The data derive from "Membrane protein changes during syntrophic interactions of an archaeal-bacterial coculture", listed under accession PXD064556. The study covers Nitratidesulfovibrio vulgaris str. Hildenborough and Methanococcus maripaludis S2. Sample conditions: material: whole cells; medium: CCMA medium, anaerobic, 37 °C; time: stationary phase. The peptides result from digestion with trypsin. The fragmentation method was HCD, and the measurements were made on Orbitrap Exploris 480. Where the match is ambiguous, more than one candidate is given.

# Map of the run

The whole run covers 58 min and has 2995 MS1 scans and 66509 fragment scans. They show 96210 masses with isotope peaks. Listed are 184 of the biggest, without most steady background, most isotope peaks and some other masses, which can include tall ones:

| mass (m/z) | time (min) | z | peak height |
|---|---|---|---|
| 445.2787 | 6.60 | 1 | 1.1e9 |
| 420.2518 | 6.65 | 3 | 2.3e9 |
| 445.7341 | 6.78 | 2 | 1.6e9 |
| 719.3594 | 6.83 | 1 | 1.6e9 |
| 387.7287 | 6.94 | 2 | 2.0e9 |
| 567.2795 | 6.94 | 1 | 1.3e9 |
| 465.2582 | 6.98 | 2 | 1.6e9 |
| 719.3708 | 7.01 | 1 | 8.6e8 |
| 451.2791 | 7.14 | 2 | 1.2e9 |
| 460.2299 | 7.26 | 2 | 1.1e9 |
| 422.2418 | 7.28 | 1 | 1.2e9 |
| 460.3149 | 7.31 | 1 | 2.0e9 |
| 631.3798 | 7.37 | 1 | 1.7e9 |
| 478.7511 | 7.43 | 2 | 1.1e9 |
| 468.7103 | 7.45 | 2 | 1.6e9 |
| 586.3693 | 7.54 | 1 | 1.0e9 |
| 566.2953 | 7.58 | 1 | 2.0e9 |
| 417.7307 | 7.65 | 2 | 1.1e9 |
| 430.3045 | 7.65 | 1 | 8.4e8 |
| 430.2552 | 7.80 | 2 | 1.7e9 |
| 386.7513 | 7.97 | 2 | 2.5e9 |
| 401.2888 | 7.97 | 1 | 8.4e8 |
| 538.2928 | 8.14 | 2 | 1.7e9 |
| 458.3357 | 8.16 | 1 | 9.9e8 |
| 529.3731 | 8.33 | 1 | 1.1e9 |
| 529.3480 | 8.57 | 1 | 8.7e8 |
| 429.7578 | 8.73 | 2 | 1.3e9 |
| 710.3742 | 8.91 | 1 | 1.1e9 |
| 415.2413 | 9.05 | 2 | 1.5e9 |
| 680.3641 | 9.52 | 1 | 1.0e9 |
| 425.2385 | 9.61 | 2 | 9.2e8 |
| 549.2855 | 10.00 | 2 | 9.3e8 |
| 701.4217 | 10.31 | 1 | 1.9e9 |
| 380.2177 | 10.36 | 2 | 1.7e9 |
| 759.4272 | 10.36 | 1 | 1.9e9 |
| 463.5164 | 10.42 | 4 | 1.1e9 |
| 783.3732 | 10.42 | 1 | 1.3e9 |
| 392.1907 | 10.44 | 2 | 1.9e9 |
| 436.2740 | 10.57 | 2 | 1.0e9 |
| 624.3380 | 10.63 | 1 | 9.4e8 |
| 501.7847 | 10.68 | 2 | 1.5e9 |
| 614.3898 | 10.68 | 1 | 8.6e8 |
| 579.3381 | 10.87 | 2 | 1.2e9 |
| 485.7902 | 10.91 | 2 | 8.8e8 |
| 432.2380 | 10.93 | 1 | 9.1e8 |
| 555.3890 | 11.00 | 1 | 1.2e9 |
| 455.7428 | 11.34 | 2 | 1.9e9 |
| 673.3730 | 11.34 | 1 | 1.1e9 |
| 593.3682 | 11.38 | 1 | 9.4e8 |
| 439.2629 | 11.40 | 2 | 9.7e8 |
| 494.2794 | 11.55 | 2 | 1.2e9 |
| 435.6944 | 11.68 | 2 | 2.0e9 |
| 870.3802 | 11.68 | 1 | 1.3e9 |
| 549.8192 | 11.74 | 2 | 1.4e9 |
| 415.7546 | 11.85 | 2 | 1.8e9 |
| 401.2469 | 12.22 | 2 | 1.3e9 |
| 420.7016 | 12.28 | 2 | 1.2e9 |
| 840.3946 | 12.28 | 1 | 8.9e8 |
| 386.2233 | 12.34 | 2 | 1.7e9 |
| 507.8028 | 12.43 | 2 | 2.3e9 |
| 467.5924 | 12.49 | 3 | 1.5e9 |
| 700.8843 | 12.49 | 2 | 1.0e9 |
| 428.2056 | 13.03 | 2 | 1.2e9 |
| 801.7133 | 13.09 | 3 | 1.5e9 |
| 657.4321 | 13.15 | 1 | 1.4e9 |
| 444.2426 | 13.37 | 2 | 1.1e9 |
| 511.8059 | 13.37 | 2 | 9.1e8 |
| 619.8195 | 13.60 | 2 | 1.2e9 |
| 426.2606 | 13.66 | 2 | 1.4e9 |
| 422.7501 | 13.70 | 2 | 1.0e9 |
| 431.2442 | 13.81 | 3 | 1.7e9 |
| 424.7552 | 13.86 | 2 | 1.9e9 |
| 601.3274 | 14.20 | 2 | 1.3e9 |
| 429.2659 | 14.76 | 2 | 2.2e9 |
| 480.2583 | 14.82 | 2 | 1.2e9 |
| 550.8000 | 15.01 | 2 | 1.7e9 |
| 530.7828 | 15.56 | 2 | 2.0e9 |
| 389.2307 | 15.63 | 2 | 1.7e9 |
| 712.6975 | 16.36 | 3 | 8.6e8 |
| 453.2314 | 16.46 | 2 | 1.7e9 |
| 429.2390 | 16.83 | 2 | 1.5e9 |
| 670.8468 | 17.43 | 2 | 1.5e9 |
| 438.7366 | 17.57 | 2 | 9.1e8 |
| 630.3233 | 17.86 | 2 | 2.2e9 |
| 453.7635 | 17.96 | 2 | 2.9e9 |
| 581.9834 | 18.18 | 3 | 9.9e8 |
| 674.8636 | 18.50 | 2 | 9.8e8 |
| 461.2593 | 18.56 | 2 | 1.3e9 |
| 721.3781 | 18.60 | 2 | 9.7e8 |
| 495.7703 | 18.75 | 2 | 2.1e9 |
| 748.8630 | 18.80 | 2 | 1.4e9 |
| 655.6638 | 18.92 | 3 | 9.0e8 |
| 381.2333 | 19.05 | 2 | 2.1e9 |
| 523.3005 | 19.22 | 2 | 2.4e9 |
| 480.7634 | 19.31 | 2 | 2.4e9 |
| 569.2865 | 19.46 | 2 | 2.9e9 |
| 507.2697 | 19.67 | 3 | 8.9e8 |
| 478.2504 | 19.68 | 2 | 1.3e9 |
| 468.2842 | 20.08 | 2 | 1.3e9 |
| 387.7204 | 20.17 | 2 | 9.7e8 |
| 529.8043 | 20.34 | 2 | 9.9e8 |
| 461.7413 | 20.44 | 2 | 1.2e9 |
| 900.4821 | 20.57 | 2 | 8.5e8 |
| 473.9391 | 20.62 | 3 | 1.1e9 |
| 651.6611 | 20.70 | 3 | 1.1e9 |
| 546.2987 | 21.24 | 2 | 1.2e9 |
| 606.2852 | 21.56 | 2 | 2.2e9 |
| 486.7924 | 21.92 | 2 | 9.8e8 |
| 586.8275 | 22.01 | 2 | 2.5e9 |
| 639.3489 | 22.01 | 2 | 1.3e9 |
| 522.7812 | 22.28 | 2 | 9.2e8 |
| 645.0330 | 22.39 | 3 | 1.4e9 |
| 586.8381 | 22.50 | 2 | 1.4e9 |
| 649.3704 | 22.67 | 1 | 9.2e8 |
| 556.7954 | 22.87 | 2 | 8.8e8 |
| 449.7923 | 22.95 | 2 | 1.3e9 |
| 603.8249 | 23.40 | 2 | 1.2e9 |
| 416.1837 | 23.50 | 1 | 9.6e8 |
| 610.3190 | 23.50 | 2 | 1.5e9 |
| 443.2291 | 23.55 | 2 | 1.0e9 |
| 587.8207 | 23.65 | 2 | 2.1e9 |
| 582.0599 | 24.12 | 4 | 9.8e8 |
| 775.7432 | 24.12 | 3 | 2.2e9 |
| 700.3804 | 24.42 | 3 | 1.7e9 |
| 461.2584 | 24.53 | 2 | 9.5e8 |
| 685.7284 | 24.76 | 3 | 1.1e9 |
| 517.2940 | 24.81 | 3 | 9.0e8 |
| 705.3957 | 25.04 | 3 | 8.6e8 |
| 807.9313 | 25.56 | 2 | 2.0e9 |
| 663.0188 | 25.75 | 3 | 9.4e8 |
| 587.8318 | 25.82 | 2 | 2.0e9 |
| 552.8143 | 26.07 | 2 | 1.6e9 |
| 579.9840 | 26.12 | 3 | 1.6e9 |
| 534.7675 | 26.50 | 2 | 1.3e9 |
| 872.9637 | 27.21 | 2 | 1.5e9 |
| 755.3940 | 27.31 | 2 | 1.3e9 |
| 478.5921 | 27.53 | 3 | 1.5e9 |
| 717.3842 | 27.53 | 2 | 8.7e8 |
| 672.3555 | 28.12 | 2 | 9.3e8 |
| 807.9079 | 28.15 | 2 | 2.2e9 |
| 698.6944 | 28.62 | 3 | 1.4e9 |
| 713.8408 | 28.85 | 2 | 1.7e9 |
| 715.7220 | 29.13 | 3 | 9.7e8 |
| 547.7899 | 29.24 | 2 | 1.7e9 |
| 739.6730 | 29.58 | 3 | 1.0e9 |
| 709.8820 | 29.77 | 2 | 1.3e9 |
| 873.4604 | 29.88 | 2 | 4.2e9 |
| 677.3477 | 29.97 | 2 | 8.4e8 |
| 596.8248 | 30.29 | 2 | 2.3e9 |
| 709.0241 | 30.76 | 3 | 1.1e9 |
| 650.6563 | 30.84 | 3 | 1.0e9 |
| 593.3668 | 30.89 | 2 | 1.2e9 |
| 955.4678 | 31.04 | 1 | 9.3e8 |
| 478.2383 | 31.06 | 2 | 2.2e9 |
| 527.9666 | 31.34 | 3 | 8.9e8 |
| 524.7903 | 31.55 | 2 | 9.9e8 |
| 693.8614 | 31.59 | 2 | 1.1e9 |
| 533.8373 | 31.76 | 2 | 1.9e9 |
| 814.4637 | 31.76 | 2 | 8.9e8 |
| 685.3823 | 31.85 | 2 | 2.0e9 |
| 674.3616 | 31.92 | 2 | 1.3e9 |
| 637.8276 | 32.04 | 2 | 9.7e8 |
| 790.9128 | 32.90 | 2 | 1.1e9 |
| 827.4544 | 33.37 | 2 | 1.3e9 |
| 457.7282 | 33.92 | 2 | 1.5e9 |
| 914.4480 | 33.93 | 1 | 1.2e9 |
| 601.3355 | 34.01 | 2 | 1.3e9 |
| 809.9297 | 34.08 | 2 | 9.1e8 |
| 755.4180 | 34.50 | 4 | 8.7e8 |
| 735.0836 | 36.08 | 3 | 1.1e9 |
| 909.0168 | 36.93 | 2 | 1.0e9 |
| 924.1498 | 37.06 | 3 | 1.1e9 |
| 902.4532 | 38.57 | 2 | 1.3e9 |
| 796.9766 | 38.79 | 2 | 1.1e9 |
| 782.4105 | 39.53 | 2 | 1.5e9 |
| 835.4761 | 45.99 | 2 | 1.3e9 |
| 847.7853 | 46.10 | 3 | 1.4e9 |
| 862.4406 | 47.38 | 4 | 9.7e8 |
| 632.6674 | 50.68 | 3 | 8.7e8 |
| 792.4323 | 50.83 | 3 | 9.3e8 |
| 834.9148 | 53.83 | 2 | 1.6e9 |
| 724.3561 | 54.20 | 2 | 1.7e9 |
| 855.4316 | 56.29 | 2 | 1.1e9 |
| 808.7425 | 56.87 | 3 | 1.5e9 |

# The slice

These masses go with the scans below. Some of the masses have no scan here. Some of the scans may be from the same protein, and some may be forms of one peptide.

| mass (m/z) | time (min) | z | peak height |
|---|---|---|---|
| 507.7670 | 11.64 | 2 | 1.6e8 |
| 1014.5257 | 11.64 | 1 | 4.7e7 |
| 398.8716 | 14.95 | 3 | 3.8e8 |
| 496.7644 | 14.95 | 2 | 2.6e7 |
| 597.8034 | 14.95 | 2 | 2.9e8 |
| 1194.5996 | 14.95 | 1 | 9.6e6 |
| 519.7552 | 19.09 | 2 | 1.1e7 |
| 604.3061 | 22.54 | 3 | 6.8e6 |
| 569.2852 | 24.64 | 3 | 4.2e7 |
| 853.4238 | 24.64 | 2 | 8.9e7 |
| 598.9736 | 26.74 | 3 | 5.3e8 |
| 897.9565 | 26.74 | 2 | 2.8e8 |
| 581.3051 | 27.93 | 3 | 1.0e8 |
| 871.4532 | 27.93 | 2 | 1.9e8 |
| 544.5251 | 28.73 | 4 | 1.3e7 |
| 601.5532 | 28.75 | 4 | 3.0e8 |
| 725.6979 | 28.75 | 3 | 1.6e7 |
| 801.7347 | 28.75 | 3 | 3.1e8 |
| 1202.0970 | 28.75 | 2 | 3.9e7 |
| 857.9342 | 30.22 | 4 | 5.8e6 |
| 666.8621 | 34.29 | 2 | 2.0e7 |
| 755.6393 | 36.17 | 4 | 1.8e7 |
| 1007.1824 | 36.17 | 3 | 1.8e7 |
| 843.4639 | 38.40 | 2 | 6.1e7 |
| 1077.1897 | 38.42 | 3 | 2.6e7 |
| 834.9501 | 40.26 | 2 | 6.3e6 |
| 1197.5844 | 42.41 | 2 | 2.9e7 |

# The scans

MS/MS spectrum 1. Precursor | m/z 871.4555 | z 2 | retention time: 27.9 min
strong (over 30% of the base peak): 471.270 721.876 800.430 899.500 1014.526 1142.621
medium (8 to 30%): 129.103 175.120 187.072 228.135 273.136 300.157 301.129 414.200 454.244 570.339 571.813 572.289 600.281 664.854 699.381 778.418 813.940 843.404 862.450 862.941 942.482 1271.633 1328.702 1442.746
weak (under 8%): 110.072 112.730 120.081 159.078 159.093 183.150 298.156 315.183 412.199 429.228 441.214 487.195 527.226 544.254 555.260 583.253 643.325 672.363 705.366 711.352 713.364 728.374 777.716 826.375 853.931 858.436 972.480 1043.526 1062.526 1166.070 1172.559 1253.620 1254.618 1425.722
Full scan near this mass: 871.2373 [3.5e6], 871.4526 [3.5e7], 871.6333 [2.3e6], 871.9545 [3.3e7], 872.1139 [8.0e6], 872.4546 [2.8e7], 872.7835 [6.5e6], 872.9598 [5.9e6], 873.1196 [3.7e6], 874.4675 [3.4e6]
Peak labels:
y1+	175.120
y4+	471.270
y5+	570.339
y6+	699.381
y7+	800.430
y8+	899.500
y9+	1014.526
y10+	1142.621
y10++	571.813
y11+	1328.702
y11++	664.854
y12+	1442.746
y12++	721.876
y13++	778.418
y14++	813.940
b2+	187.072
b3+	300.157
b4+	414.200
b5+	600.281
b6+	728.374
b7+	843.404
b9+	1043.526
b10+	1172.559
b11+	1271.633
y4-NH3+	454.244
y12-NH3+	1425.722
y12-NH3++	713.364
b5-NH3+	583.253
b6-NH3+	711.352
b7-NH3+	826.375
b11-H2O+	1253.620
a2+	159.078
a5+	572.289
precursor-H2O++	862.450
precursor-NH3++	862.941
internal IN	228.135
internal NW-CO	273.136
internal NW	301.129
internal WK	315.183
internal NWK	429.228
internal NWKD	544.254
imm(W)	159.093
b11-H2O+ M+1	1254.618
Peptide: DAINWKDVTEVPAQR
P(correct): 99%
Other contenders: none close
Protein: Coenzyme F420 hydrogenase subunit alpha (fruA, Q6LXG9, Methanococcus maripaludis)

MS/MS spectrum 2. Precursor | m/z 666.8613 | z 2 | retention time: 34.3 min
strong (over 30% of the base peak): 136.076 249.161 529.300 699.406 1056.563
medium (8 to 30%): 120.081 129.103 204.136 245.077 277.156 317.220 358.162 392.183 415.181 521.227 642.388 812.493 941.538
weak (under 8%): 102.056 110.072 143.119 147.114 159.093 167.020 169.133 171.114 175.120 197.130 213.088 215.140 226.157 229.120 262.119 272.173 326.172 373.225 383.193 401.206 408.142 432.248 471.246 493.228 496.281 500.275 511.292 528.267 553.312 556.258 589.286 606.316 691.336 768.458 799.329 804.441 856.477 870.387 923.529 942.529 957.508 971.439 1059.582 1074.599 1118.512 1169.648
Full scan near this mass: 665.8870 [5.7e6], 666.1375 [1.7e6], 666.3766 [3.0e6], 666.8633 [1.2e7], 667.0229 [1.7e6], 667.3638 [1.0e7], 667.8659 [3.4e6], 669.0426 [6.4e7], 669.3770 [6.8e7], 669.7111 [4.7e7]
Peak labels:
y1+	147.114
y2+	204.136
y3+	317.220
y4+	432.248
y5+	529.300
y6+	642.388
y7+	699.406
y8+	812.493
y9+	941.538
y10+	1056.563
y11+	1169.648
b2+	277.156
b3+	392.183
b4+	521.227
b6+	691.336
y1-H2O+	129.103
y5-H2O+	511.292
y9-H2O+	923.529
a2+	249.161
internal IG-CO	143.119
internal IG	171.114
internal PD	213.088
internal LD	229.120
internal DE	245.077
internal IPD	326.172
internal LDE	358.162
internal GIPD	383.193
internal DEIG	415.181
internal LDEI	471.246
imm(E)	102.056
imm(Y)	136.076
Peptide: YLDEIGIPDLGK
P(correct): 99%
Other contenders: none close
Protein: Coenzyme F420 hydrogenase subunit alpha (fruA, Q6LXG9, Methanococcus maripaludis)

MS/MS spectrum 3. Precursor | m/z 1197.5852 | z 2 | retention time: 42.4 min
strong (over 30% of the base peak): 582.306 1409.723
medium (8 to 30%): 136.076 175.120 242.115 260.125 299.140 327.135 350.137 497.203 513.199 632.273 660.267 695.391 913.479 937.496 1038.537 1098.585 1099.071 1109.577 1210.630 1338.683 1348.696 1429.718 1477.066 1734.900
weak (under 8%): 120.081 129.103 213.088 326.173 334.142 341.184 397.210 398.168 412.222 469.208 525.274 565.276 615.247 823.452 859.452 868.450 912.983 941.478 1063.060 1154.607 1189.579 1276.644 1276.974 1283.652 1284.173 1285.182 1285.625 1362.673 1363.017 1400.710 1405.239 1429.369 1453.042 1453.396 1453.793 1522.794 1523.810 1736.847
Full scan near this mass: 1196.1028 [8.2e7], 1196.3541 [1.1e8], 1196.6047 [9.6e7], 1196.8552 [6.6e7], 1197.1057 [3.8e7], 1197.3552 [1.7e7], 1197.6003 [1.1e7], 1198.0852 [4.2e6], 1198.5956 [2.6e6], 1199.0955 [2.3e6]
Peak labels:
y1+	175.120
y4+	582.306
y5+	695.391
y6+	823.452
y7+	937.496
y8+	1038.537
y9+	1109.577
y10+	1210.630
y11+	1338.683
y12+	1409.723
y13+	1522.794
y15+	1734.900
y16++	941.478
b2+	327.135
b3+	398.168
b4+	513.199
b5+	660.267
y4-NH3+	565.276
a2+	299.140
a5+	632.273
internal PD	213.088
internal PDI	326.173
internal ADF	334.142
internal YAD	350.137
internal PDIA	397.210
internal YADF	497.203
imm(F)	120.081
imm(Y)	136.076
y13+ M+1	1523.810
Peptide: YYADFPDIAQTATNQIPFYR
P(correct): 99%
Other contenders: none close
Protein: Coenzyme F420 hydrogenase subunit alpha (fruA, Q6LXG9, Methanococcus maripaludis)

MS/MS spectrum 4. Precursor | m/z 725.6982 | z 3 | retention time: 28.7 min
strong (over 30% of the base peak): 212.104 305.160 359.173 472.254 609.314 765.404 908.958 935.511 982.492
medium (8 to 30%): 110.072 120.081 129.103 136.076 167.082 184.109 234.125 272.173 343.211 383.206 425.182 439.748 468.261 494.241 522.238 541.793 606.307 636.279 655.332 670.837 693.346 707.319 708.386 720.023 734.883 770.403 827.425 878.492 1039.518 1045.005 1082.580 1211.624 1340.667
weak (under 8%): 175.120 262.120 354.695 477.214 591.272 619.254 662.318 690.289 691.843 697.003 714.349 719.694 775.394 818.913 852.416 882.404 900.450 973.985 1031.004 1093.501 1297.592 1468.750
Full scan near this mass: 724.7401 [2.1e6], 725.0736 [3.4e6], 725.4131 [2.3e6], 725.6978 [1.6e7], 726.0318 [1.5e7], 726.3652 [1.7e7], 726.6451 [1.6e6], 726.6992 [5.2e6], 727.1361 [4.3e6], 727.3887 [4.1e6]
Peak labels:
y1+	175.120
y2+	272.173
y3+	343.211
y4+	472.254
y5+	609.314
y5++	305.160
y6+	708.386
y6++	354.695
y7+	765.404
y7++	383.206
y8+	878.492
y8++	439.748
y9+	935.511
y9++	468.261
y10+	1082.580
y10++	541.793
y11+	1211.624
y12+	1340.667
y12++	670.837
y13+	1468.750
y13++	734.883
y14++	770.403
y15++	827.425
y16++	908.958
y16+++	606.307
y17++	982.492
y17+++	655.332
y18++	1039.518
y18+++	693.346
b2+	212.104
b3+	359.173
b4+	522.238
b5+	636.279
b6+	707.319
b9+	1093.501
b11+	1297.592
b15++	852.416
y12-NH3++	662.318
y15-NH3++	818.913
y16-NH3++	900.450
y17-NH3++	973.985
y18-NH3++	1031.004
b5-NH3+	619.254
b6-NH3+	690.289
a2+	184.109
a4+	494.241
precursor-H2O+++	719.694
precursor-NH3+++	720.023
internal NF-CO	234.125
internal NF	262.120
internal NFY	425.182
imm(H)	110.072
imm(F)	120.081
imm(Y)	136.076
Peptide: PNFYNAKEEFGIGVHEAPR
P(correct): 99%
Other contenders: none close
Protein: Coenzyme F420 hydrogenase subunit alpha (fruA, Q6LXG9, Methanococcus maripaludis)

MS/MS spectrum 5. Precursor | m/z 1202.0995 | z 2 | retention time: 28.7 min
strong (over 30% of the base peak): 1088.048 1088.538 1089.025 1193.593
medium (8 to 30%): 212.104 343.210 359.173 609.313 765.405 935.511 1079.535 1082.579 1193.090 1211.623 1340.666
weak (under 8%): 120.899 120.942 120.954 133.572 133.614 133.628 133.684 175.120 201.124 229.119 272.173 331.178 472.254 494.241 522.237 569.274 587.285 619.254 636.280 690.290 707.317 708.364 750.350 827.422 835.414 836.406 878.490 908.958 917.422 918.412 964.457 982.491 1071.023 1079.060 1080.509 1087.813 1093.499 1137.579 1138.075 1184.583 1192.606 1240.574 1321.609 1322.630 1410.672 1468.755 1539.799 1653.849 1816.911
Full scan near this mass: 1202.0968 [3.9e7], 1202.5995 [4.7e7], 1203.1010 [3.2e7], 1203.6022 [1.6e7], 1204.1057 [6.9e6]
Compared with scan 4, the neutral mass is about 228.11 Da heavier. The two peak together, so the shorter may have broken off the longer in the ion source. Shared peaks include that scan's y9+, y10+, y11+, y12+, y13+, y15++, y16++ and y17++. Moved by the same mass: that scan's b3+ to 587.285 (b5+ here), b4+ to 750.350 (b6+ here), b9+ to 1321.609 (b11+ here).
Peak labels:
y1+	175.120
y2+	272.173
y3+	343.210
y4+	472.254
y5+	609.313
y7+	765.405
y8+	878.490
y9+	935.511
y10+	1082.579
y11+	1211.623
y12+	1340.666
y13+	1468.755
y14+	1539.799
y15+	1653.849
y15++	827.422
y16+	1816.911
y16++	908.958
y17++	982.491
y19++	1088.048
y20++	1137.579
b2+	229.119
b5+	587.285
b6+	750.350
b11+	1321.609
y19-NH3++	1079.535
b5-H2O+	569.274
b8-H2O+	917.422
b8-NH3+	918.412
a2+	201.124
precursor-H2O++	1193.090
precursor-NH3++	1193.593
internal PN	212.104
internal PNF	359.173
internal PNFY	522.237
internal PNFYN	636.280
internal PNFYNA	707.317
y20++ M+1	1138.075
Peptide: EVPNFYNAKEEFGIGVHEAPR
P(correct): 99%
Other contenders: none close
Protein: Coenzyme F420 hydrogenase subunit alpha (fruA, Q6LXG9, Methanococcus maripaludis)

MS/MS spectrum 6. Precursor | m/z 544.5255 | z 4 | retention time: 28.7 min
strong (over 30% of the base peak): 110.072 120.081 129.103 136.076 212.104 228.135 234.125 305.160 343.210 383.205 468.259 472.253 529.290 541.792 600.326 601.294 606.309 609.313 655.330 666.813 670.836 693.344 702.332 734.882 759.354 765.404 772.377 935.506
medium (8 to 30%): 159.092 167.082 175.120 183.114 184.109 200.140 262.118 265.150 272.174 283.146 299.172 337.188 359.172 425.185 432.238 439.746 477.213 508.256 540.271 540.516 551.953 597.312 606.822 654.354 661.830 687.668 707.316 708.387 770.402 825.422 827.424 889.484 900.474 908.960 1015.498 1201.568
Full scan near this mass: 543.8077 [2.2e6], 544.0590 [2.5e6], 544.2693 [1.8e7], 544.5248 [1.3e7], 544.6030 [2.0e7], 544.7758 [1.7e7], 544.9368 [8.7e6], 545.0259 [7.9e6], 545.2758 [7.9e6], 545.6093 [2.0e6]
The same neutral mass as scan 4, at another charge and at about the same time. The peaks in common include scan 4's y10++, y12++, y13++, y14++, y15++, y16++, y17+++ and y18+++.
Peak labels:
y1+	175.120
y2+	272.174
y3+	343.210
y4+	472.253
y5+	609.313
y5++	305.160
y6+	708.387
y7+	765.404
y7++	383.205
y8++	439.746
y9+	935.506
y9++	468.259
y10++	541.792
y11++	606.309
y12++	670.836
y13++	734.882
y14++	770.402
y15++	827.424
y15+++	551.953
y16++	908.960
y17+++	655.330
y18+++	693.344
b2+	212.104
b3+	359.172
b6+	707.316
y11-H2O++	597.312
y12-H2O++	661.830
a2+	184.109
precursor-NH3++++	540.271
internal AK	200.140
internal GIG	228.135
internal NF-CO	234.125
internal NF	262.118
internal NFY	425.185
imm(H)	110.072
imm(F)	120.081
imm(Y)	136.076
Peptide: PNFYNAKEEFGIGVHEAPR
P(correct): 99%
Other contenders: none close
Protein: Coenzyme F420 hydrogenase subunit alpha (fruA, Q6LXG9, Methanococcus maripaludis)

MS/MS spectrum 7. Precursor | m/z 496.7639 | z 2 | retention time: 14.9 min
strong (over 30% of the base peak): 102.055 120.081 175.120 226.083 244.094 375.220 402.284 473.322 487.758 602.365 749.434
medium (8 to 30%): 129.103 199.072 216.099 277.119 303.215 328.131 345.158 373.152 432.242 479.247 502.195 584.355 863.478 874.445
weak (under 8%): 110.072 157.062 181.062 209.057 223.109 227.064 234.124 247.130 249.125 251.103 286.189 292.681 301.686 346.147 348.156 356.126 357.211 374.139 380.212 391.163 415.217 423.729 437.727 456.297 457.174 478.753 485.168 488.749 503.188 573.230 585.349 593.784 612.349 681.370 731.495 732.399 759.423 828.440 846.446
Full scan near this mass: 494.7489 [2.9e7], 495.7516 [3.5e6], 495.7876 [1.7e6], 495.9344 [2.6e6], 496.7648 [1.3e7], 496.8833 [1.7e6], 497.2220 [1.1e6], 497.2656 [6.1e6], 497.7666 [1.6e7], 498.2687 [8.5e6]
Peak labels:
y1+	175.120
y2+	303.215
y3+	402.284
y4+	473.322
y5+	602.365
y5++	301.686
y6+	749.434
y6++	375.220
y7+	863.478
y7++	432.242
b2+	244.094
b3+	391.163
y2-NH3+	286.189
y4-NH3+	456.297
y5-H2O+	584.355
y5-H2O++	292.681
y7-NH3+	846.446
y7-NH3++	423.729
b2-H2O+	226.083
b2-NH3+	227.064
b3-H2O+	373.152
b3-NH3+	374.139
b4-H2O+	502.195
b5-H2O+	573.230
a1+	102.055
a2+	216.099
precursor-H2O++	487.758
internal FE-CO	249.125
internal FE	277.119
internal FEA	348.156
imm(F)	120.081
Peptide: ENFEAVKR
P(correct): 99%
Other contenders: none close
Protein: Coenzyme F420 hydrogenase subunit alpha (fruA, Q6LXG9, Methanococcus maripaludis)

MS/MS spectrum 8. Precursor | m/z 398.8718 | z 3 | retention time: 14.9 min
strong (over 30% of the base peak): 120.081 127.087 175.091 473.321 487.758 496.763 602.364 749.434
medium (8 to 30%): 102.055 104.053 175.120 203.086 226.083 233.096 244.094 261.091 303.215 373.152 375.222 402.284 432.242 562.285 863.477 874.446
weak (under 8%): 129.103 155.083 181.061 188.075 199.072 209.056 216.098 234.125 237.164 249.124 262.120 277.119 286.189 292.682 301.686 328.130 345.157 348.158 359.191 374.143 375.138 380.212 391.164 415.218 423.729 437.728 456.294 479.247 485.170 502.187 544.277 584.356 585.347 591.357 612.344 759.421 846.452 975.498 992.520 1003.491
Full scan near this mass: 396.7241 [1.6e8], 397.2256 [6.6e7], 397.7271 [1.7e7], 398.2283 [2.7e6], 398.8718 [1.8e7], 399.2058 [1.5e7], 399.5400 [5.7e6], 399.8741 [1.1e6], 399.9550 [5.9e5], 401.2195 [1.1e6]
Against scan 7, the neutral mass is about 202.08 Da heavier. The two peak together, so the shorter may have broken off the longer in the ion source. Shared peaks include that scan's y3+, y4+, y5+, y5++, y6+, y6++, y7+ and y7++.
Peak labels:
y1+	175.120
y2+	303.215
y3+	402.284
y4+	473.321
y4++	237.164
y5+	602.364
y5++	301.686
y6+	749.434
y6++	375.222
y7+	863.477
y7++	432.242
y8+	992.520
y8++	496.763
y9++	562.285
b2+	203.086
y2-NH3+	286.189
y4-NH3+	456.294
y5-H2O+	584.356
y5-H2O++	292.682
y7-NH3+	846.452
y7-NH3++	423.729
y8-NH3+	975.498
y8-H2O++	487.758
a2+	175.091
internal EN-CO	216.098
internal EN-H2O	226.083
internal ME-CO	233.096
internal NF-CO	234.125
internal EN	244.094
internal FE-CO	249.124
internal ME	261.091
internal NF	262.120
internal FE	277.119
internal FEA	348.158
internal ENF-H2O	373.152
internal ENF	391.164
imm(E)	102.055
imm(M)	104.053
imm(F)	120.081
Peptide: AMENFEAVKR
P(correct): 99%
Other contenders: none close
Protein: Coenzyme F420 hydrogenase subunit alpha (fruA, Q6LXG9, Methanococcus maripaludis)

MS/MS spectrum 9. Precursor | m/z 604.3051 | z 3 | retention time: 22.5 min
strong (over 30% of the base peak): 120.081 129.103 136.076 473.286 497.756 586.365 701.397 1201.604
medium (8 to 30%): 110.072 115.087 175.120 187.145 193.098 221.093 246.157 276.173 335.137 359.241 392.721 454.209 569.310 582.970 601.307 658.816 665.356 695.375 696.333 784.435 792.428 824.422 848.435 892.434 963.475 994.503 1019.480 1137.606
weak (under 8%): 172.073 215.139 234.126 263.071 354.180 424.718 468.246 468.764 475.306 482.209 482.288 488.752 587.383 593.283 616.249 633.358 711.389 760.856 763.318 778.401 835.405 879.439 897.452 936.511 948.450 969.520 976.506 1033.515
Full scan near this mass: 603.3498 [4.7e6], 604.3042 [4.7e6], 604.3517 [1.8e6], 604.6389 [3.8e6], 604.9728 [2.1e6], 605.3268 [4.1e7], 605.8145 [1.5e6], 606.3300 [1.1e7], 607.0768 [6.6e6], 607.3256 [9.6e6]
Peak labels:
y1+	175.120
y2+	246.157
y3+	359.241
y4+	473.286
y5+	586.365
y6+	701.397
y7+	848.435
y7++	424.718
y9++	488.752
y10+	1033.515
y12+	1201.604
y12++	601.307
y13++	665.356
y16++	824.422
b2+	221.093
b3+	335.137
b4+	482.209
b6++	354.180
b7+	778.401
b8+	835.405
b9+	892.434
b10+	963.475
y7-CH4SO+	784.435
y7-CH4SO++	392.721
y10-CH4SO+	969.520
y12-CH4SO+	1137.606
y12-CH4SO++	569.310
y13-CH4SO++	633.358
y16-CH4SO++	792.428
a2+	193.098
a4+	454.209
precursor-CH4SO+++	582.970
internal GN	172.073
internal M[+15.9949]D	263.071
internal FK	276.173
imm(F)	120.081
imm(Y)	136.076
Peptide: YGNFKPAGGAM[+15.9949]DLNLAR
P(correct): 99%
Other contenders: none close
Protein: Coenzyme F420 hydrogenase subunit alpha (fruA, Q6LXG9, Methanococcus maripaludis)

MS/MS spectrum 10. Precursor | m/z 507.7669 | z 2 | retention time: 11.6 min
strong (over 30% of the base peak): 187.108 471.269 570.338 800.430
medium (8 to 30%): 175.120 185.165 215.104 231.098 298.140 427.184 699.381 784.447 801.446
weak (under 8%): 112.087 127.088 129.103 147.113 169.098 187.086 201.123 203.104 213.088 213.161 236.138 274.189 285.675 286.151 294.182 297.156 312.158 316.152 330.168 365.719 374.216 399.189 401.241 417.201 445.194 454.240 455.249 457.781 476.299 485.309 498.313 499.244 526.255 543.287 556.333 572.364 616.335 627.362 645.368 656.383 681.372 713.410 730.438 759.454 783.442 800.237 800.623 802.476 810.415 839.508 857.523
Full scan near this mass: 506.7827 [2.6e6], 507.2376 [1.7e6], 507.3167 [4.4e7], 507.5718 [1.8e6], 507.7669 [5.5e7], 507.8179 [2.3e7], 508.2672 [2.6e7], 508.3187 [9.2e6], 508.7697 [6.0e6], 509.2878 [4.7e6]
Relative to scan 1, this peptide measures about 727.38 Da lighter. Shared peaks include scan 1's y1+, y4+, y5+, y6+ and y7+. Moved by the same mass: scan 1's b9+ to 316.152 (b3+ here).
Peak labels:
y1+	175.120
y3+	374.216
y4+	471.269
y4++	236.138
y5+	570.338
y5++	285.675
y6+	699.381
y7+	800.430
b2+	215.104
b3+	316.152
b4+	445.194
y2-NH3+	286.151
y4-NH3+	454.240
y6-H2O+	681.372
b3-H2O+	298.140
b4-H2O+	427.184
b5-H2O+	526.255
a2+	187.108
a4+	417.201
internal PA	169.098
internal VT	201.123
internal TE-CO	203.104
internal TE-H2O	213.088
internal TE	231.098
internal PAQ	297.156
internal VTE-H2O	312.158
internal VTE	330.168
imm(R-NH3)	112.087
Peptide: DVTEVPAQR
P(correct): 99%
Other contenders: none close
Protein: Coenzyme F420 hydrogenase subunit alpha (fruA, Q6LXG9, Methanococcus maripaludis)

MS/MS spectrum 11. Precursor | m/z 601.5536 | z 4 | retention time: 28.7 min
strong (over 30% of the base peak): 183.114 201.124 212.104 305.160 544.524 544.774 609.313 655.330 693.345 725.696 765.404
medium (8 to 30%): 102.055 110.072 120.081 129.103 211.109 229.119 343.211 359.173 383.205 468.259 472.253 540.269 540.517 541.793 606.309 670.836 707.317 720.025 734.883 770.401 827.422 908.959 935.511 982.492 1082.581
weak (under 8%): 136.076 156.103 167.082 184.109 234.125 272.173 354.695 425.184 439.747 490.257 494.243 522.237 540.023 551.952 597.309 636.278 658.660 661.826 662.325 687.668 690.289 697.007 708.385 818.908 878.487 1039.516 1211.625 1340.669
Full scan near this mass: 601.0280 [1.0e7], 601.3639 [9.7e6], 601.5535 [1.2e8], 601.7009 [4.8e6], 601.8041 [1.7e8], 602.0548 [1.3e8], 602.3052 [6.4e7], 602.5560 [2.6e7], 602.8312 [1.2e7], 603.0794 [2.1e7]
The same neutral mass as scan 5, in a different charge state and at about the same time. The peaks in common include that scan's y8+, y9+, y10+, y11+, y12+, y15++, y16++ and y17++.
Peak labels:
y2+	272.173
y3+	343.211
y4+	472.253
y5+	609.313
y5++	305.160
y6+	708.385
y6++	354.695
y7+	765.404
y7++	383.205
y8+	878.487
y8++	439.747
y9+	935.511
y9++	468.259
y10+	1082.581
y10++	541.793
y11+	1211.625
y11++	606.309
y12+	1340.669
y12++	670.836
y13++	734.883
y13+++	490.257
y14++	770.401
y15++	827.422
y15+++	551.952
y16++	908.959
y17++	982.492
y17+++	655.330
y18++	1039.516
y18+++	693.345
y19+++	725.696
y19++++	544.524
b2+	229.119
b18+++	687.668
y11-H2O++	597.309
y12-H2O++	661.826
y12-NH3++	662.325
y15-NH3++	818.908
b2-H2O+	211.109
a1+	102.055
a2+	201.124
internal PN-CO	184.109
internal PN	212.104
internal PNF	359.173
internal NFY	425.184
internal PNFY	522.237
internal PNFYN	636.278
internal PNFYNA	707.317
imm(H)	110.072
imm(F)	120.081
imm(Y)	136.076
y19++++ M+1	544.774
Peptide: EVPNFYNAKEEFGIGVHEAPR
P(correct): 99%
Other contenders: none close
Protein: Coenzyme F420 hydrogenase subunit alpha (fruA, Q6LXG9, Methanococcus maripaludis)

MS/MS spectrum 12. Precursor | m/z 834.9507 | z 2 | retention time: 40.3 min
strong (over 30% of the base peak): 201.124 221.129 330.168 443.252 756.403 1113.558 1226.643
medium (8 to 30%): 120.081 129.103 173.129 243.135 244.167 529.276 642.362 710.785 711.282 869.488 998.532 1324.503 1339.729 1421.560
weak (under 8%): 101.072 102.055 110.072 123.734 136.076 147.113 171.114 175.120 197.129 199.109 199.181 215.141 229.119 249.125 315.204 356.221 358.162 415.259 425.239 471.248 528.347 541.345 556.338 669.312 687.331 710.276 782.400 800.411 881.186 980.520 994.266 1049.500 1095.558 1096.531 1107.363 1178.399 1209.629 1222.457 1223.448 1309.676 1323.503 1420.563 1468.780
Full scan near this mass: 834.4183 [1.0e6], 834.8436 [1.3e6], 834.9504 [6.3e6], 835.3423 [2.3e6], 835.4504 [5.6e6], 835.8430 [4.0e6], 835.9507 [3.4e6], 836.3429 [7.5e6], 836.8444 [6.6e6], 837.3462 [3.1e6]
Peak labels:
y1+	175.120
y5+	529.276
y6+	642.362
y7+	756.403
y8+	869.488
y9+	998.532
y10+	1113.558
y11+	1226.643
y12+	1339.729
y13+	1468.780
b2+	201.124
b3+	330.168
b4+	443.252
b5+	556.338
b7+	800.411
y9-H2O+	980.520
y10-H2O+	1095.558
y10-NH3+	1096.531
b4-H2O+	425.239
b7-H2O+	782.400
a2+	173.129
a4+	415.259
internal LE-CO	215.141
internal ID	229.119
internal LE	243.135
internal LEL	356.221
internal IDE	358.162
internal ELID	471.248
imm(E)	102.055
Peptide: SLELIDELNIN[-17.0265]GTVR
P(correct): 70%
Other contenders: none of these [30%]
Protein: Coenzyme F420 hydrogenase subunit alpha (fruA, Q6LXG9, Methanococcus maripaludis), if the peptide is right

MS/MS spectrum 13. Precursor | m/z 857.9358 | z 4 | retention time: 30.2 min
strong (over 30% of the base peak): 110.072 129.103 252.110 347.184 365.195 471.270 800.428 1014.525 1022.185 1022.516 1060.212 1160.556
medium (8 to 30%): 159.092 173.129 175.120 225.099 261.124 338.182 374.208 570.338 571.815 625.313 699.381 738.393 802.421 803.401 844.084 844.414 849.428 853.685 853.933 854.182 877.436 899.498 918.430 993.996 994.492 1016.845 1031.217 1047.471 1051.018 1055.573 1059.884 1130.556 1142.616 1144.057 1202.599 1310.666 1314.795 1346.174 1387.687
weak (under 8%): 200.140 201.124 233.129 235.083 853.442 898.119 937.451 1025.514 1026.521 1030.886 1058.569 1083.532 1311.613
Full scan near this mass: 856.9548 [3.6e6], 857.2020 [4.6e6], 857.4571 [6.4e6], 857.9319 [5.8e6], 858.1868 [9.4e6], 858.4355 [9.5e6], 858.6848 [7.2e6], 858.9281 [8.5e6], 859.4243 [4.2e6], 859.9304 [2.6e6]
Against scan 1, the neutral mass is about 1686.82 Da heavier. Shared peaks include that scan's y4+, y5+, y6+, y7+, y8+, y9+, y10+ and y10++.
Peak labels:
y1+	175.120
y3+	374.208
y4+	471.270
y5+	570.338
y6+	699.381
y7+	800.428
y8+	899.498
y9+	1014.525
y10+	1142.616
y10++	571.815
y21++	1202.599
y23++	1310.666
y24++	1346.174
y27+++	1022.185
y28+++	1059.884
b2+	252.110
b3+	365.195
b5+	625.313
b6+	738.393
b9+	1025.514
b15++	844.414
b17++	937.451
b18++	993.996
b19++	1051.018
b20++	1144.057
b22+++	844.084
y18-NH3++	1026.521
b2-NH3+	235.083
b3-H2O+	347.184
precursor-H2O++++	853.442
precursor-NH3++++	853.685
internal VT-CO	173.129
internal VT	201.124
internal PY-CO	233.129
internal PY	261.124
imm(H)	110.072
imm(W)	159.092
precursor-NH3++++ M+1	853.933
precursor-NH3++++ M+2	854.182
b18++ M+1	994.492
y27+++ M+1	1022.516
y28+++ M+1	1060.212
Peptide: HNLPYIATDSTFGNRDAINWKDVTEVPAQR
P(correct): 99%
Other contenders: none close
Protein: Coenzyme F420 hydrogenase subunit alpha (fruA, Q6LXG9, Methanococcus maripaludis)

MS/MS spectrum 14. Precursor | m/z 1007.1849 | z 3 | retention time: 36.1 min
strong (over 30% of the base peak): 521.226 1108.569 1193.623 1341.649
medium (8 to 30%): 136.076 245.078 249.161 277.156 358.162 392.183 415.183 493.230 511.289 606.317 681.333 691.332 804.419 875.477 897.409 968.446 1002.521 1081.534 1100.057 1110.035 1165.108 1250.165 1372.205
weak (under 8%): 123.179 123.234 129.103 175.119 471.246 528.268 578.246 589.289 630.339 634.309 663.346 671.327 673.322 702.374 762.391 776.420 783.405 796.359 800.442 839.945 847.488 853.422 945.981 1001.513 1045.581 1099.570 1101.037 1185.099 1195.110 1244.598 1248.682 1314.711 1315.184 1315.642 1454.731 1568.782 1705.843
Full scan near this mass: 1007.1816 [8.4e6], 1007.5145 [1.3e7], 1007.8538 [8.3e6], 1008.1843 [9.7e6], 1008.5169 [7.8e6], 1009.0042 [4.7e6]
Relative to scan 2, this peptide measures about 1686.82 Da heavier. Shared peaks include that scan's b2+, b3+, b4+ and b6+.
Peak labels:
y1+	175.119
y6+	681.333
y7+	796.359
y8+	897.409
y9+	968.446
y10+	1081.534
y11+	1244.598
y12+	1341.649
y12++	671.327
y13+	1454.731
y14+	1568.782
y15+	1705.843
y15++	853.422
y17++	945.981
y18++	1002.521
y20++	1108.569
y21++	1165.108
y22++	1193.623
y23++	1250.165
y25++	1372.205
b2+	277.156
b3+	392.183
b4+	521.226
b5+	634.309
b6+	691.332
b7+	804.419
b12+	1314.711
b14++	783.405
b15++	839.945
y20-NH3++	1100.057
y22-NH3++	1185.099
b6-H2O+	673.322
a2+	249.161
a4+	493.230
a5+	606.317
a7+	776.420
precursor-NH3+++	1001.513
internal DE	245.078
internal LDE	358.162
internal DEIG	415.183
internal LDEI	471.246
internal PDLGK	511.289
imm(Y)	136.076
Peptide: YLDEIGIPDLGKHNLPYIATDSTFGNR
P(correct): 99%
Other contenders: none close
Protein: Coenzyme F420 hydrogenase subunit alpha (fruA, Q6LXG9, Methanococcus maripaludis)

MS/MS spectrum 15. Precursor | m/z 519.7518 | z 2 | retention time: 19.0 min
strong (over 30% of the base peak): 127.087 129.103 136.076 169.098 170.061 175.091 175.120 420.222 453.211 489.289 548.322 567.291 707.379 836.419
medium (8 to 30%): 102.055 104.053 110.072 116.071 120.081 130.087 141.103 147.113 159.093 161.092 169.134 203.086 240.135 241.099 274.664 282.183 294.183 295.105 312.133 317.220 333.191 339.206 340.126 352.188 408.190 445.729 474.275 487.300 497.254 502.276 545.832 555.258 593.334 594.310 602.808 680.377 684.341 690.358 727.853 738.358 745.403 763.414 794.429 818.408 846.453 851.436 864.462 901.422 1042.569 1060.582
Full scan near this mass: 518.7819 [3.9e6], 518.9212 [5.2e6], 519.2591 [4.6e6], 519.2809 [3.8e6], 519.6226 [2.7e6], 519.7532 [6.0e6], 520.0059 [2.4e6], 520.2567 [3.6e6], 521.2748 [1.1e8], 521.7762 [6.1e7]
Against scan 8, this peptide measures about 156.10 Da lighter. Recurring here: scan 8's b2+. Shifted by that mass: scan 8's y2+ to 147.113 (y1+ here), y4+ to 317.220 (y3+ here), y6+ to 593.334 (y5+ here), y7+ to 707.379 (y6+ here), y8+ to 836.419 (y7+ here).
Peak labels:
y1+	147.113
y3+	317.220
y5+	593.334
y6+	707.379
y7+	836.419
b2+	203.086
y1-H2O+	129.103
y1-NH3+	130.087
y7-H2O+	818.408
a2+	175.091
imm(E)	102.055
imm(M)	104.053
imm(F)	120.081
Peptide: AMENFEAVK
P(correct): 99%
Other contenders: none close
Protein: Coenzyme F420 hydrogenase subunit alpha (fruA, Q6LXG9, Methanococcus maripaludis)

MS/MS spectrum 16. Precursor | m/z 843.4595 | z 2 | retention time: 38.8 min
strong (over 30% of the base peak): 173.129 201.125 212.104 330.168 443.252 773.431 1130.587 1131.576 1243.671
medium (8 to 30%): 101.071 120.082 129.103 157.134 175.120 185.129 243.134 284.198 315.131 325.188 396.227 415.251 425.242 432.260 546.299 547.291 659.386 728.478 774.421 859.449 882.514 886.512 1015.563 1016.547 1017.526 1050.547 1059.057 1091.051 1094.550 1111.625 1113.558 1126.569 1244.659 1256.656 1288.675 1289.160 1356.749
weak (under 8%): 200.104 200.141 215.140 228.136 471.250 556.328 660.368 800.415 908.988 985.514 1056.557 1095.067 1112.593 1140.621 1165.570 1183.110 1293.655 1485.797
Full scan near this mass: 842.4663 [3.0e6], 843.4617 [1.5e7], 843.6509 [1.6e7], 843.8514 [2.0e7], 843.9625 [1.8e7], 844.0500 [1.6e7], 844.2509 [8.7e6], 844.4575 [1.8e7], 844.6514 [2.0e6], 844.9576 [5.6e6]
Peak labels:
y1+	175.120
y4+	432.260
y5+	546.299
y6+	659.386
y7+	773.431
y8+	886.512
y9+	1015.563
y10+	1130.587
y11+	1243.671
y12+	1356.749
y13+	1485.797
b2+	201.125
b3+	330.168
b4+	443.252
b7+	800.415
b10+	1140.621
y10-NH3+	1113.558
b4-H2O+	425.242
a2+	173.129
internal LN-CO	200.141
internal LE-CO	215.140
internal LN	228.136
internal LE	243.134
internal ELID	471.250
Peptide: SLELIDELNINGTVR
P(correct): 99%
Other contenders: none close
Protein: Coenzyme F420 hydrogenase subunit alpha (fruA, Q6LXG9, Methanococcus maripaludis)

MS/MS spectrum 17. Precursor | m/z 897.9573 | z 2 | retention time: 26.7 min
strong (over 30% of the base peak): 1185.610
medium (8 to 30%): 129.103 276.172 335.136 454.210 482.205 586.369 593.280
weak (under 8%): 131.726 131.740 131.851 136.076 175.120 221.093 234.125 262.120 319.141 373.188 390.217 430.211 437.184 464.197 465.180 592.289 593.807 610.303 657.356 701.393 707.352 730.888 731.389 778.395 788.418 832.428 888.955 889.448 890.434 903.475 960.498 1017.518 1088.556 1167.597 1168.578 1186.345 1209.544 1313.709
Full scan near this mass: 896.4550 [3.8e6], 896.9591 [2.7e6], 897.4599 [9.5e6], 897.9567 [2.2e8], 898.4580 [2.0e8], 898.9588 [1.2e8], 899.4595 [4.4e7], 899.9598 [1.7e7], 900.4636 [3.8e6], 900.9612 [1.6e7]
Against scan 9, this peptide measures about 15.99 Da lighter. The peaks in common include that scan's b2+, b3+, b4+, b7+, y1+, y5+ and y6+. Shifted by that mass, divided by the ion's charge: scan 9's y10+ to 1017.518, y12+ to 1185.610, y13++ to 657.356.
Peak labels:
y1+	175.120
y5+	586.369
y6+	701.393
y8+	903.475
y9+	960.498
y10+	1017.518
y11+	1088.556
y12+	1185.610
y13+	1313.709
y13++	657.356
y14++	730.888
b2+	221.093
b3+	335.136
b4+	482.205
b5+	610.303
b6+	707.352
b7+	778.395
b12+	1209.544
y12-H2O+	1167.597
y12-NH3+	1168.578
b4-H2O+	464.197
b4-NH3+	465.180
b5-H2O+	592.289
b5-NH3+	593.280
a4+	454.210
precursor-H2O++	888.955
precursor-NH3++	889.448
internal NF-CO	234.125
internal NF	262.120
internal FK	276.172
internal GNF	319.141
internal NFK	390.217
imm(Y)	136.076
y14++ M+1	731.389
Peptide: YGNFKPAGGAMDLNLAR
P(correct): 99%
Other contenders: none close
Protein: Coenzyme F420 hydrogenase subunit alpha (fruA, Q6LXG9, Methanococcus maripaludis)

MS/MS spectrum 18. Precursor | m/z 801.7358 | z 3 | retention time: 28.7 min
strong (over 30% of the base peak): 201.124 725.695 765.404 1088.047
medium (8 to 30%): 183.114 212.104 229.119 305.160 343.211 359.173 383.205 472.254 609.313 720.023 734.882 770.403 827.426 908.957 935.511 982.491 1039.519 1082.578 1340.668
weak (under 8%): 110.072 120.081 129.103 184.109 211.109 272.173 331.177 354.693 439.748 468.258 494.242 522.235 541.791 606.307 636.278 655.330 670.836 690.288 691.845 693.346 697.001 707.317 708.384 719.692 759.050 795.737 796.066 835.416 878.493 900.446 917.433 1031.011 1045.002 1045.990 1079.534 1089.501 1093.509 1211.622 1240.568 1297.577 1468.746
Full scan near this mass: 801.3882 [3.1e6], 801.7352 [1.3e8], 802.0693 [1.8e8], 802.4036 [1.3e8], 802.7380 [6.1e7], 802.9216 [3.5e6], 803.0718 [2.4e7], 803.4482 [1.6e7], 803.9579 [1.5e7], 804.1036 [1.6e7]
The same neutral mass as scan 11, at another charge and at about the same time. Shared peaks include scan 11's y13++, y14++, y15++, y16++, y17++, y18++, y18+++ and y19+++.
Peak labels:
y2+	272.173
y3+	343.211
y4+	472.254
y5+	609.313
y5++	305.160
y6+	708.384
y6++	354.693
y7+	765.404
y7++	383.205
y8+	878.493
y8++	439.748
y9+	935.511
y9++	468.258
y10+	1082.578
y10++	541.791
y11+	1211.622
y12+	1340.668
y12++	670.836
y13++	734.882
y14++	770.403
y15++	827.426
y16++	908.957
y17++	982.491
y18++	1039.519
y18+++	693.346
y19++	1088.047
y19+++	725.695
b2+	229.119
y16-NH3++	900.446
y19-NH3++	1079.534
b2-H2O+	211.109
a2+	201.124
precursor-H2O+++	795.737
internal PN-CO	184.109
internal PN	212.104
internal PNF	359.173
internal PNFY	522.235
internal PNFYN	636.278
internal PNFYNA	707.317
imm(H)	110.072
imm(F)	120.081
precursor-H2O+++ M+1	796.066
Peptide: EVPNFYNAKEEFGIGVHEAPR
P(correct): 99%
Other contenders: none close
Protein: Coenzyme F420 hydrogenase subunit alpha (fruA, Q6LXG9, Methanococcus maripaludis)

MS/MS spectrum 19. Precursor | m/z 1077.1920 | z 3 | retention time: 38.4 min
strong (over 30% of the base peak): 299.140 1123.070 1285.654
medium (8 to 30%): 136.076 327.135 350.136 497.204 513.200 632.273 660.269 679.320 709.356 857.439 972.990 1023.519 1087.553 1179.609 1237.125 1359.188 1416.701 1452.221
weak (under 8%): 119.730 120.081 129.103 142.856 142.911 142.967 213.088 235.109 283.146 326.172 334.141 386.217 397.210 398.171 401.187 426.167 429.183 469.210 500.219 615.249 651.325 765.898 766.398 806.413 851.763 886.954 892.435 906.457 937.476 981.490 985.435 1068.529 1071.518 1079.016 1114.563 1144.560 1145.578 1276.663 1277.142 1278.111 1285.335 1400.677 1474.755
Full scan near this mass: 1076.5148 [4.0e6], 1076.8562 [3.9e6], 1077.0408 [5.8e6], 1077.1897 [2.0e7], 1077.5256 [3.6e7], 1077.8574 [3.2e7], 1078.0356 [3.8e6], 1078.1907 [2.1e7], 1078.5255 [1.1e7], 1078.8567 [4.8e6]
Relative to scan 3, the neutral mass is about 835.40 Da heavier. Recurring here: scan 3's b2+, b3+, b4+ and b5+. Shifted by that mass, divided by the ion's charge: scan 3's y16++ to 1359.188 (y25++ here).
Peak labels:
y4+	386.217
y13++	709.356
y14++	765.898
y16++	886.954
y17++	937.476
y18++	972.990
y19++	1023.519
y20++	1087.553
y21++	1123.070
y22++	1179.609
y23++	1237.125
y24++	1285.654
y25++	1359.188
y26++	1416.701
y27++	1452.221
b2+	327.135
b3+	398.171
b4+	513.200
b5+	660.269
b8+	985.435
y13-NH3+	1400.677
y21-NH3++	1114.563
y24-NH3++	1277.142
a2+	299.140
a5+	632.273
precursor-NH3+++	1071.518
internal PD	213.088
internal YA	235.109
internal PDI	326.172
internal ADF	334.141
internal YAD	350.136
internal PDIA	397.210
internal YADF	497.204
imm(F)	120.081
imm(Y)	136.076
y14++ M+1	766.398
Peptide: YYADFPDIAQTATNQIPFYRGNPAEGGPR
P(correct): 99%
Other contenders: none close
Protein: Coenzyme F420 hydrogenase subunit alpha (fruA, Q6LXG9, Methanococcus maripaludis)

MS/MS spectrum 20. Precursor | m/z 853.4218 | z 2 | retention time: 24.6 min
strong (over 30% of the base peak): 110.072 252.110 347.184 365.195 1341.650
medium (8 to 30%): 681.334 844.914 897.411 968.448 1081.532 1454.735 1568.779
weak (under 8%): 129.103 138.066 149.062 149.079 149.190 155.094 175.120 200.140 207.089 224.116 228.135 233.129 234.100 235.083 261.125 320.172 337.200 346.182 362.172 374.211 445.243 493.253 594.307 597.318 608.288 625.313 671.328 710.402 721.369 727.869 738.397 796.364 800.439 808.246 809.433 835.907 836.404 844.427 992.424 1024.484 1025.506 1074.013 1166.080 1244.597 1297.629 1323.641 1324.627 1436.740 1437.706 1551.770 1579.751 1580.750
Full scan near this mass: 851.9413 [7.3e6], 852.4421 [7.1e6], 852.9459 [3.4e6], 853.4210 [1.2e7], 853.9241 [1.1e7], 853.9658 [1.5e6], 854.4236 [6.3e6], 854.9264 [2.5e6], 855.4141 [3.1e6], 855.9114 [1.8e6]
Relative to scan 14, the neutral mass is about 1313.70 Da lighter. The peaks in common include scan 14's y8+, y9+, y10+, y11+, y12+, y12++, y13+ and y14+.
Peak labels:
y1+	175.120
y3+	346.182
y4+	493.253
y5+	594.307
y6+	681.334
y7+	796.364
y8+	897.411
y9+	968.448
y10+	1081.532
y11+	1244.597
y12+	1341.650
y12++	671.328
y13+	1454.735
y13++	727.869
y14+	1568.779
b2+	252.110
b3+	365.195
b5+	625.313
b6+	738.397
b7+	809.433
b9+	1025.506
y12-H2O+	1323.641
y12-NH3+	1324.627
y13-NH3+	1437.706
b2-H2O+	234.100
b2-NH3+	235.083
b3-H2O+	347.184
b5-NH3+	608.288
b6-NH3+	721.369
a2+	224.116
a3+	337.200
a5+	597.318
a6+	710.402
precursor-NH3++	844.914
internal NL-CO	200.140
internal NL	228.135
internal PY-CO	233.129
internal PY	261.125
internal LPY	374.211
imm(H)	110.072
Peptide: HNLPYIATDSTFGNR
P(correct): 99%
Other contenders: none close
Protein: Coenzyme F420 hydrogenase subunit alpha (fruA, Q6LXG9, Methanococcus maripaludis)

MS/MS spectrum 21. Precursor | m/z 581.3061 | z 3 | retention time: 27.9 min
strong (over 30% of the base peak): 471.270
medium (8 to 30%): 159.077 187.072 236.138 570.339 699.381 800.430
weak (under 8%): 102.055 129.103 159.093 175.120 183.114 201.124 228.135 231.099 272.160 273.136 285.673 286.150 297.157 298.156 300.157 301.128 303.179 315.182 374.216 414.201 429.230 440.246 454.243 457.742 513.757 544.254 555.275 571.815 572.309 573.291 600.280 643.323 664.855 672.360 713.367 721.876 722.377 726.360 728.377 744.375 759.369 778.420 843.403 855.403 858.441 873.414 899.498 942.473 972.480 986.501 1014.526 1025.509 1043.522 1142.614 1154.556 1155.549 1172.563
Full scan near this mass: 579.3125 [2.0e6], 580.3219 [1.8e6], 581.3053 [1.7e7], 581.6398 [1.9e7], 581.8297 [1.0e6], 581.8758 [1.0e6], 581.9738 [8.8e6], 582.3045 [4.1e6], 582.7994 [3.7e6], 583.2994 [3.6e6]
Same neutral mass as scan 1, at another charge and at about the same time. The peaks in common include scan 1's y7+, y8+, y9+, y10+, y10++, y11++, y12++ and y13++.
Peak labels:
y1+	175.120
y2+	303.179
y3+	374.216
y4+	471.270
y4++	236.138
y5+	570.339
y5++	285.673
y6+	699.381
y7+	800.430
y8+	899.498
y9+	1014.526
y10+	1142.614
y10++	571.815
y11++	664.855
y12++	721.876
y13++	778.420
b2+	187.072
b3+	300.157
b4+	414.201
b5+	600.280
b6+	728.377
b7+	843.403
b8+	942.473
b9+	1043.522
b10+	1172.563
y2-NH3+	286.150
y4-NH3+	454.243
y12-NH3++	713.367
b9-H2O+	1025.509
b10-H2O+	1154.556
a2+	159.077
a3+	272.160
internal VT-H2O	183.114
internal VT	201.124
internal IN	228.135
internal TE	231.099
internal PAQ	297.157
internal WK	315.182
internal NWK	429.230
internal NWKD	544.254
imm(E)	102.055
imm(W)	159.093
y12++ M+1	722.377
b10-H2O+ M+1	1155.549
Peptide: DAINWKDVTEVPAQR
P(correct): 99%
Other contenders: none close
Protein: Coenzyme F420 hydrogenase subunit alpha (fruA, Q6LXG9, Methanococcus maripaludis)

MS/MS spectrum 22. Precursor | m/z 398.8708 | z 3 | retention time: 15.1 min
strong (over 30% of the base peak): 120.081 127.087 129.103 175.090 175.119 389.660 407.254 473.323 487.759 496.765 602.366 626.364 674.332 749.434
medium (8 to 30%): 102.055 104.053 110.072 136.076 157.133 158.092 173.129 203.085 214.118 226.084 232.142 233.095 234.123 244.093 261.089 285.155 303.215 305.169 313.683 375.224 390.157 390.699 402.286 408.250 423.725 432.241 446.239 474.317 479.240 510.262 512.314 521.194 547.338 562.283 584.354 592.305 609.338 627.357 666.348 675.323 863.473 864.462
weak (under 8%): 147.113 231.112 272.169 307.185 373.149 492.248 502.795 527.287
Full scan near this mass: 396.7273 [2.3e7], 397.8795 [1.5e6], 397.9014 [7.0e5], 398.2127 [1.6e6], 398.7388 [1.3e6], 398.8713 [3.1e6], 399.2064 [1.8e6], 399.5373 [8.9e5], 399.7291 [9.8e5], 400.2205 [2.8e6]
The same precursor as scan 8 and at about the same time. Shared peaks include that scan's y4+, y5+, y6+, y6++, y7+, y7++, y8++ and y9++.
Peak labels:
y1+	175.119
y2+	303.215
y3+	402.286
y4+	473.323
y5+	602.366
y6+	749.434
y6++	375.224
y7+	863.473
y7++	432.241
y8++	496.765
y9++	562.283
b2+	203.085
y1-NH3+	158.092
y5-H2O+	584.354
y7-NH3++	423.725
y8-H2O++	487.759
a2+	175.090
internal EN-H2O	226.084
internal ME-CO	233.095
internal EN	244.093
internal ME	261.089
imm(E)	102.055
imm(M)	104.053
imm(F)	120.081
Peptide: AMENFEAVKR
P(correct): 99%
Other contenders: none close
Protein: Coenzyme F420 hydrogenase subunit alpha (fruA, Q6LXG9, Methanococcus maripaludis)

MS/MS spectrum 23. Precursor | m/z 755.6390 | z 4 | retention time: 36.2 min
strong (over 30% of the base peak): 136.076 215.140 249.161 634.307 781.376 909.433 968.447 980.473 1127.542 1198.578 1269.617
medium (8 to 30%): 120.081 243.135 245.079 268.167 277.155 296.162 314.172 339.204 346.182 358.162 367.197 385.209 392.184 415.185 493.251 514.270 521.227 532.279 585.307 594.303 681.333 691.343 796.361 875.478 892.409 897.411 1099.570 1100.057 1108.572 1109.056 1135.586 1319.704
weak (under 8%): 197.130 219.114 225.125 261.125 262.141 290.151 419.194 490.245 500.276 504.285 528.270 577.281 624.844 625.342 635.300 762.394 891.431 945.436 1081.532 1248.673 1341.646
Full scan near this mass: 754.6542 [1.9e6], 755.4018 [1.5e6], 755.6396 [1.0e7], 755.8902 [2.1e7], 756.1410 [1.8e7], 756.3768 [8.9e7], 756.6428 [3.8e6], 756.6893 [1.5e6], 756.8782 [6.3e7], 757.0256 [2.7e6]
The same neutral mass as scan 14, in a different charge state and at about the same time. The peaks in common include scan 14's b5+, y6+, y7+, y8+, y9+, y10+, y12+ and y20++.
Peak labels:
y3+	346.182
y4+	493.251
y5+	594.303
y6+	681.333
y7+	796.361
y8+	897.411
y9+	968.447
y10+	1081.532
y12+	1341.646
y20++	1108.572
b2+	277.155
b3+	392.184
b4+	521.227
b5+	634.307
y5-NH3+	577.281
y20-H2O++	1099.570
y20-NH3++	1100.057
a2+	249.161
internal GIP	268.167
internal LDE	358.162
internal DEIG	415.185
imm(F)	120.081
imm(Y)	136.076
Peptide: YLDEIGIPDLGKHNLPYIATDSTFGNR
P(correct): 99%
Other contenders: none close
Protein: Coenzyme F420 hydrogenase subunit alpha (fruA, Q6LXG9, Methanococcus maripaludis)
Further peaks fit a co-eluting peptide: ELAAFAQFGSDLDK, charge 2, m/z 756.38; its peaks: b2+ 243.135, y2+ 262.141, b3+ 314.172, b4+ 385.209, b5+ 532.279, y7+ 781.376, y8+ 909.433, y9+ 980.473, y10+ 1127.542, y11+ 1198.578, y12+ 1269.617

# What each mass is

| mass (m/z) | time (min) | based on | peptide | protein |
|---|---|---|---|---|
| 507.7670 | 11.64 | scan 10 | DVTEVPAQR | fruA |
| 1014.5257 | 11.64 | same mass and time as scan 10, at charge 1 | DVTEVPAQR | fruA |
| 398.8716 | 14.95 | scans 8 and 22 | AMENFEAVKR | fruA |
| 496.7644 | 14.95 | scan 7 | ENFEAVKR | fruA |
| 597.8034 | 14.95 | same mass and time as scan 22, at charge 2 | AMENFEAVKR | fruA |
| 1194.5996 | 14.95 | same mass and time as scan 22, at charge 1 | AMENFEAVKR | fruA |
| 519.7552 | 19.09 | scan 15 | AMENFEAVK | fruA |
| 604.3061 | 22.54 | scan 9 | YGNFKPAGGAM[+15.9949]DLNLAR | fruA |
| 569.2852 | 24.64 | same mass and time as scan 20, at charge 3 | HNLPYIATDSTFGNR | fruA |
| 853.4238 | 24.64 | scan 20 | HNLPYIATDSTFGNR | fruA |
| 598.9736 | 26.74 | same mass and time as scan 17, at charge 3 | YGNFKPAGGAMDLNLAR | fruA |
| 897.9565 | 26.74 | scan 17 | YGNFKPAGGAMDLNLAR | fruA |
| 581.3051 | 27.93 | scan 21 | DAINWKDVTEVPAQR | fruA |
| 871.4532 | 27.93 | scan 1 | DAINWKDVTEVPAQR | fruA |
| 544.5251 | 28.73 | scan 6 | PNFYNAKEEFGIGVHEAPR | fruA |
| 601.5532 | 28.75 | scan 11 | EVPNFYNAKEEFGIGVHEAPR | fruA |
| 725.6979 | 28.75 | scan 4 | PNFYNAKEEFGIGVHEAPR | fruA |
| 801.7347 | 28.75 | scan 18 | EVPNFYNAKEEFGIGVHEAPR | fruA |
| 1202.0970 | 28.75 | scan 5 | EVPNFYNAKEEFGIGVHEAPR | fruA |
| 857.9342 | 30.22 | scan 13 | HNLPYIATDSTFGNRDAINWKDVTEVPAQR | fruA |
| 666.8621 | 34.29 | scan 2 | YLDEIGIPDLGK | fruA |
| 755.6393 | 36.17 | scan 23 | YLDEIGIPDLGKHNLPYIATDSTFGNR | fruA |
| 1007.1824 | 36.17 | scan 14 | YLDEIGIPDLGKHNLPYIATDSTFGNR | fruA |
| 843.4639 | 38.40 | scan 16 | SLELIDELNINGTVR | fruA |
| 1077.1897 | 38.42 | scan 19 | YYADFPDIAQTATNQIPFYRGNPAEGGPR | fruA |
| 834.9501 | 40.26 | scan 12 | SLELIDELNIN[-17.0265]GTVR (uncertain) | fruA, if the peptide is right |
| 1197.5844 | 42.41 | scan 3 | YYADFPDIAQTATNQIPFYR | fruA |

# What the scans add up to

- Scans 1, 2, 3, 4, 5, 6, 7, 8, 9, 10, 11, 13, 14, 15, 16, 17, 18, 19, 20, 21, 22 and 23: 15 peptides of Coenzyme F420 hydrogenase subunit alpha (fruA, Q6LXG9, Methanococcus maripaludis). These scans cover residues 200-270 and 276-338 of its 414 residues. Scan 12 may belong here too.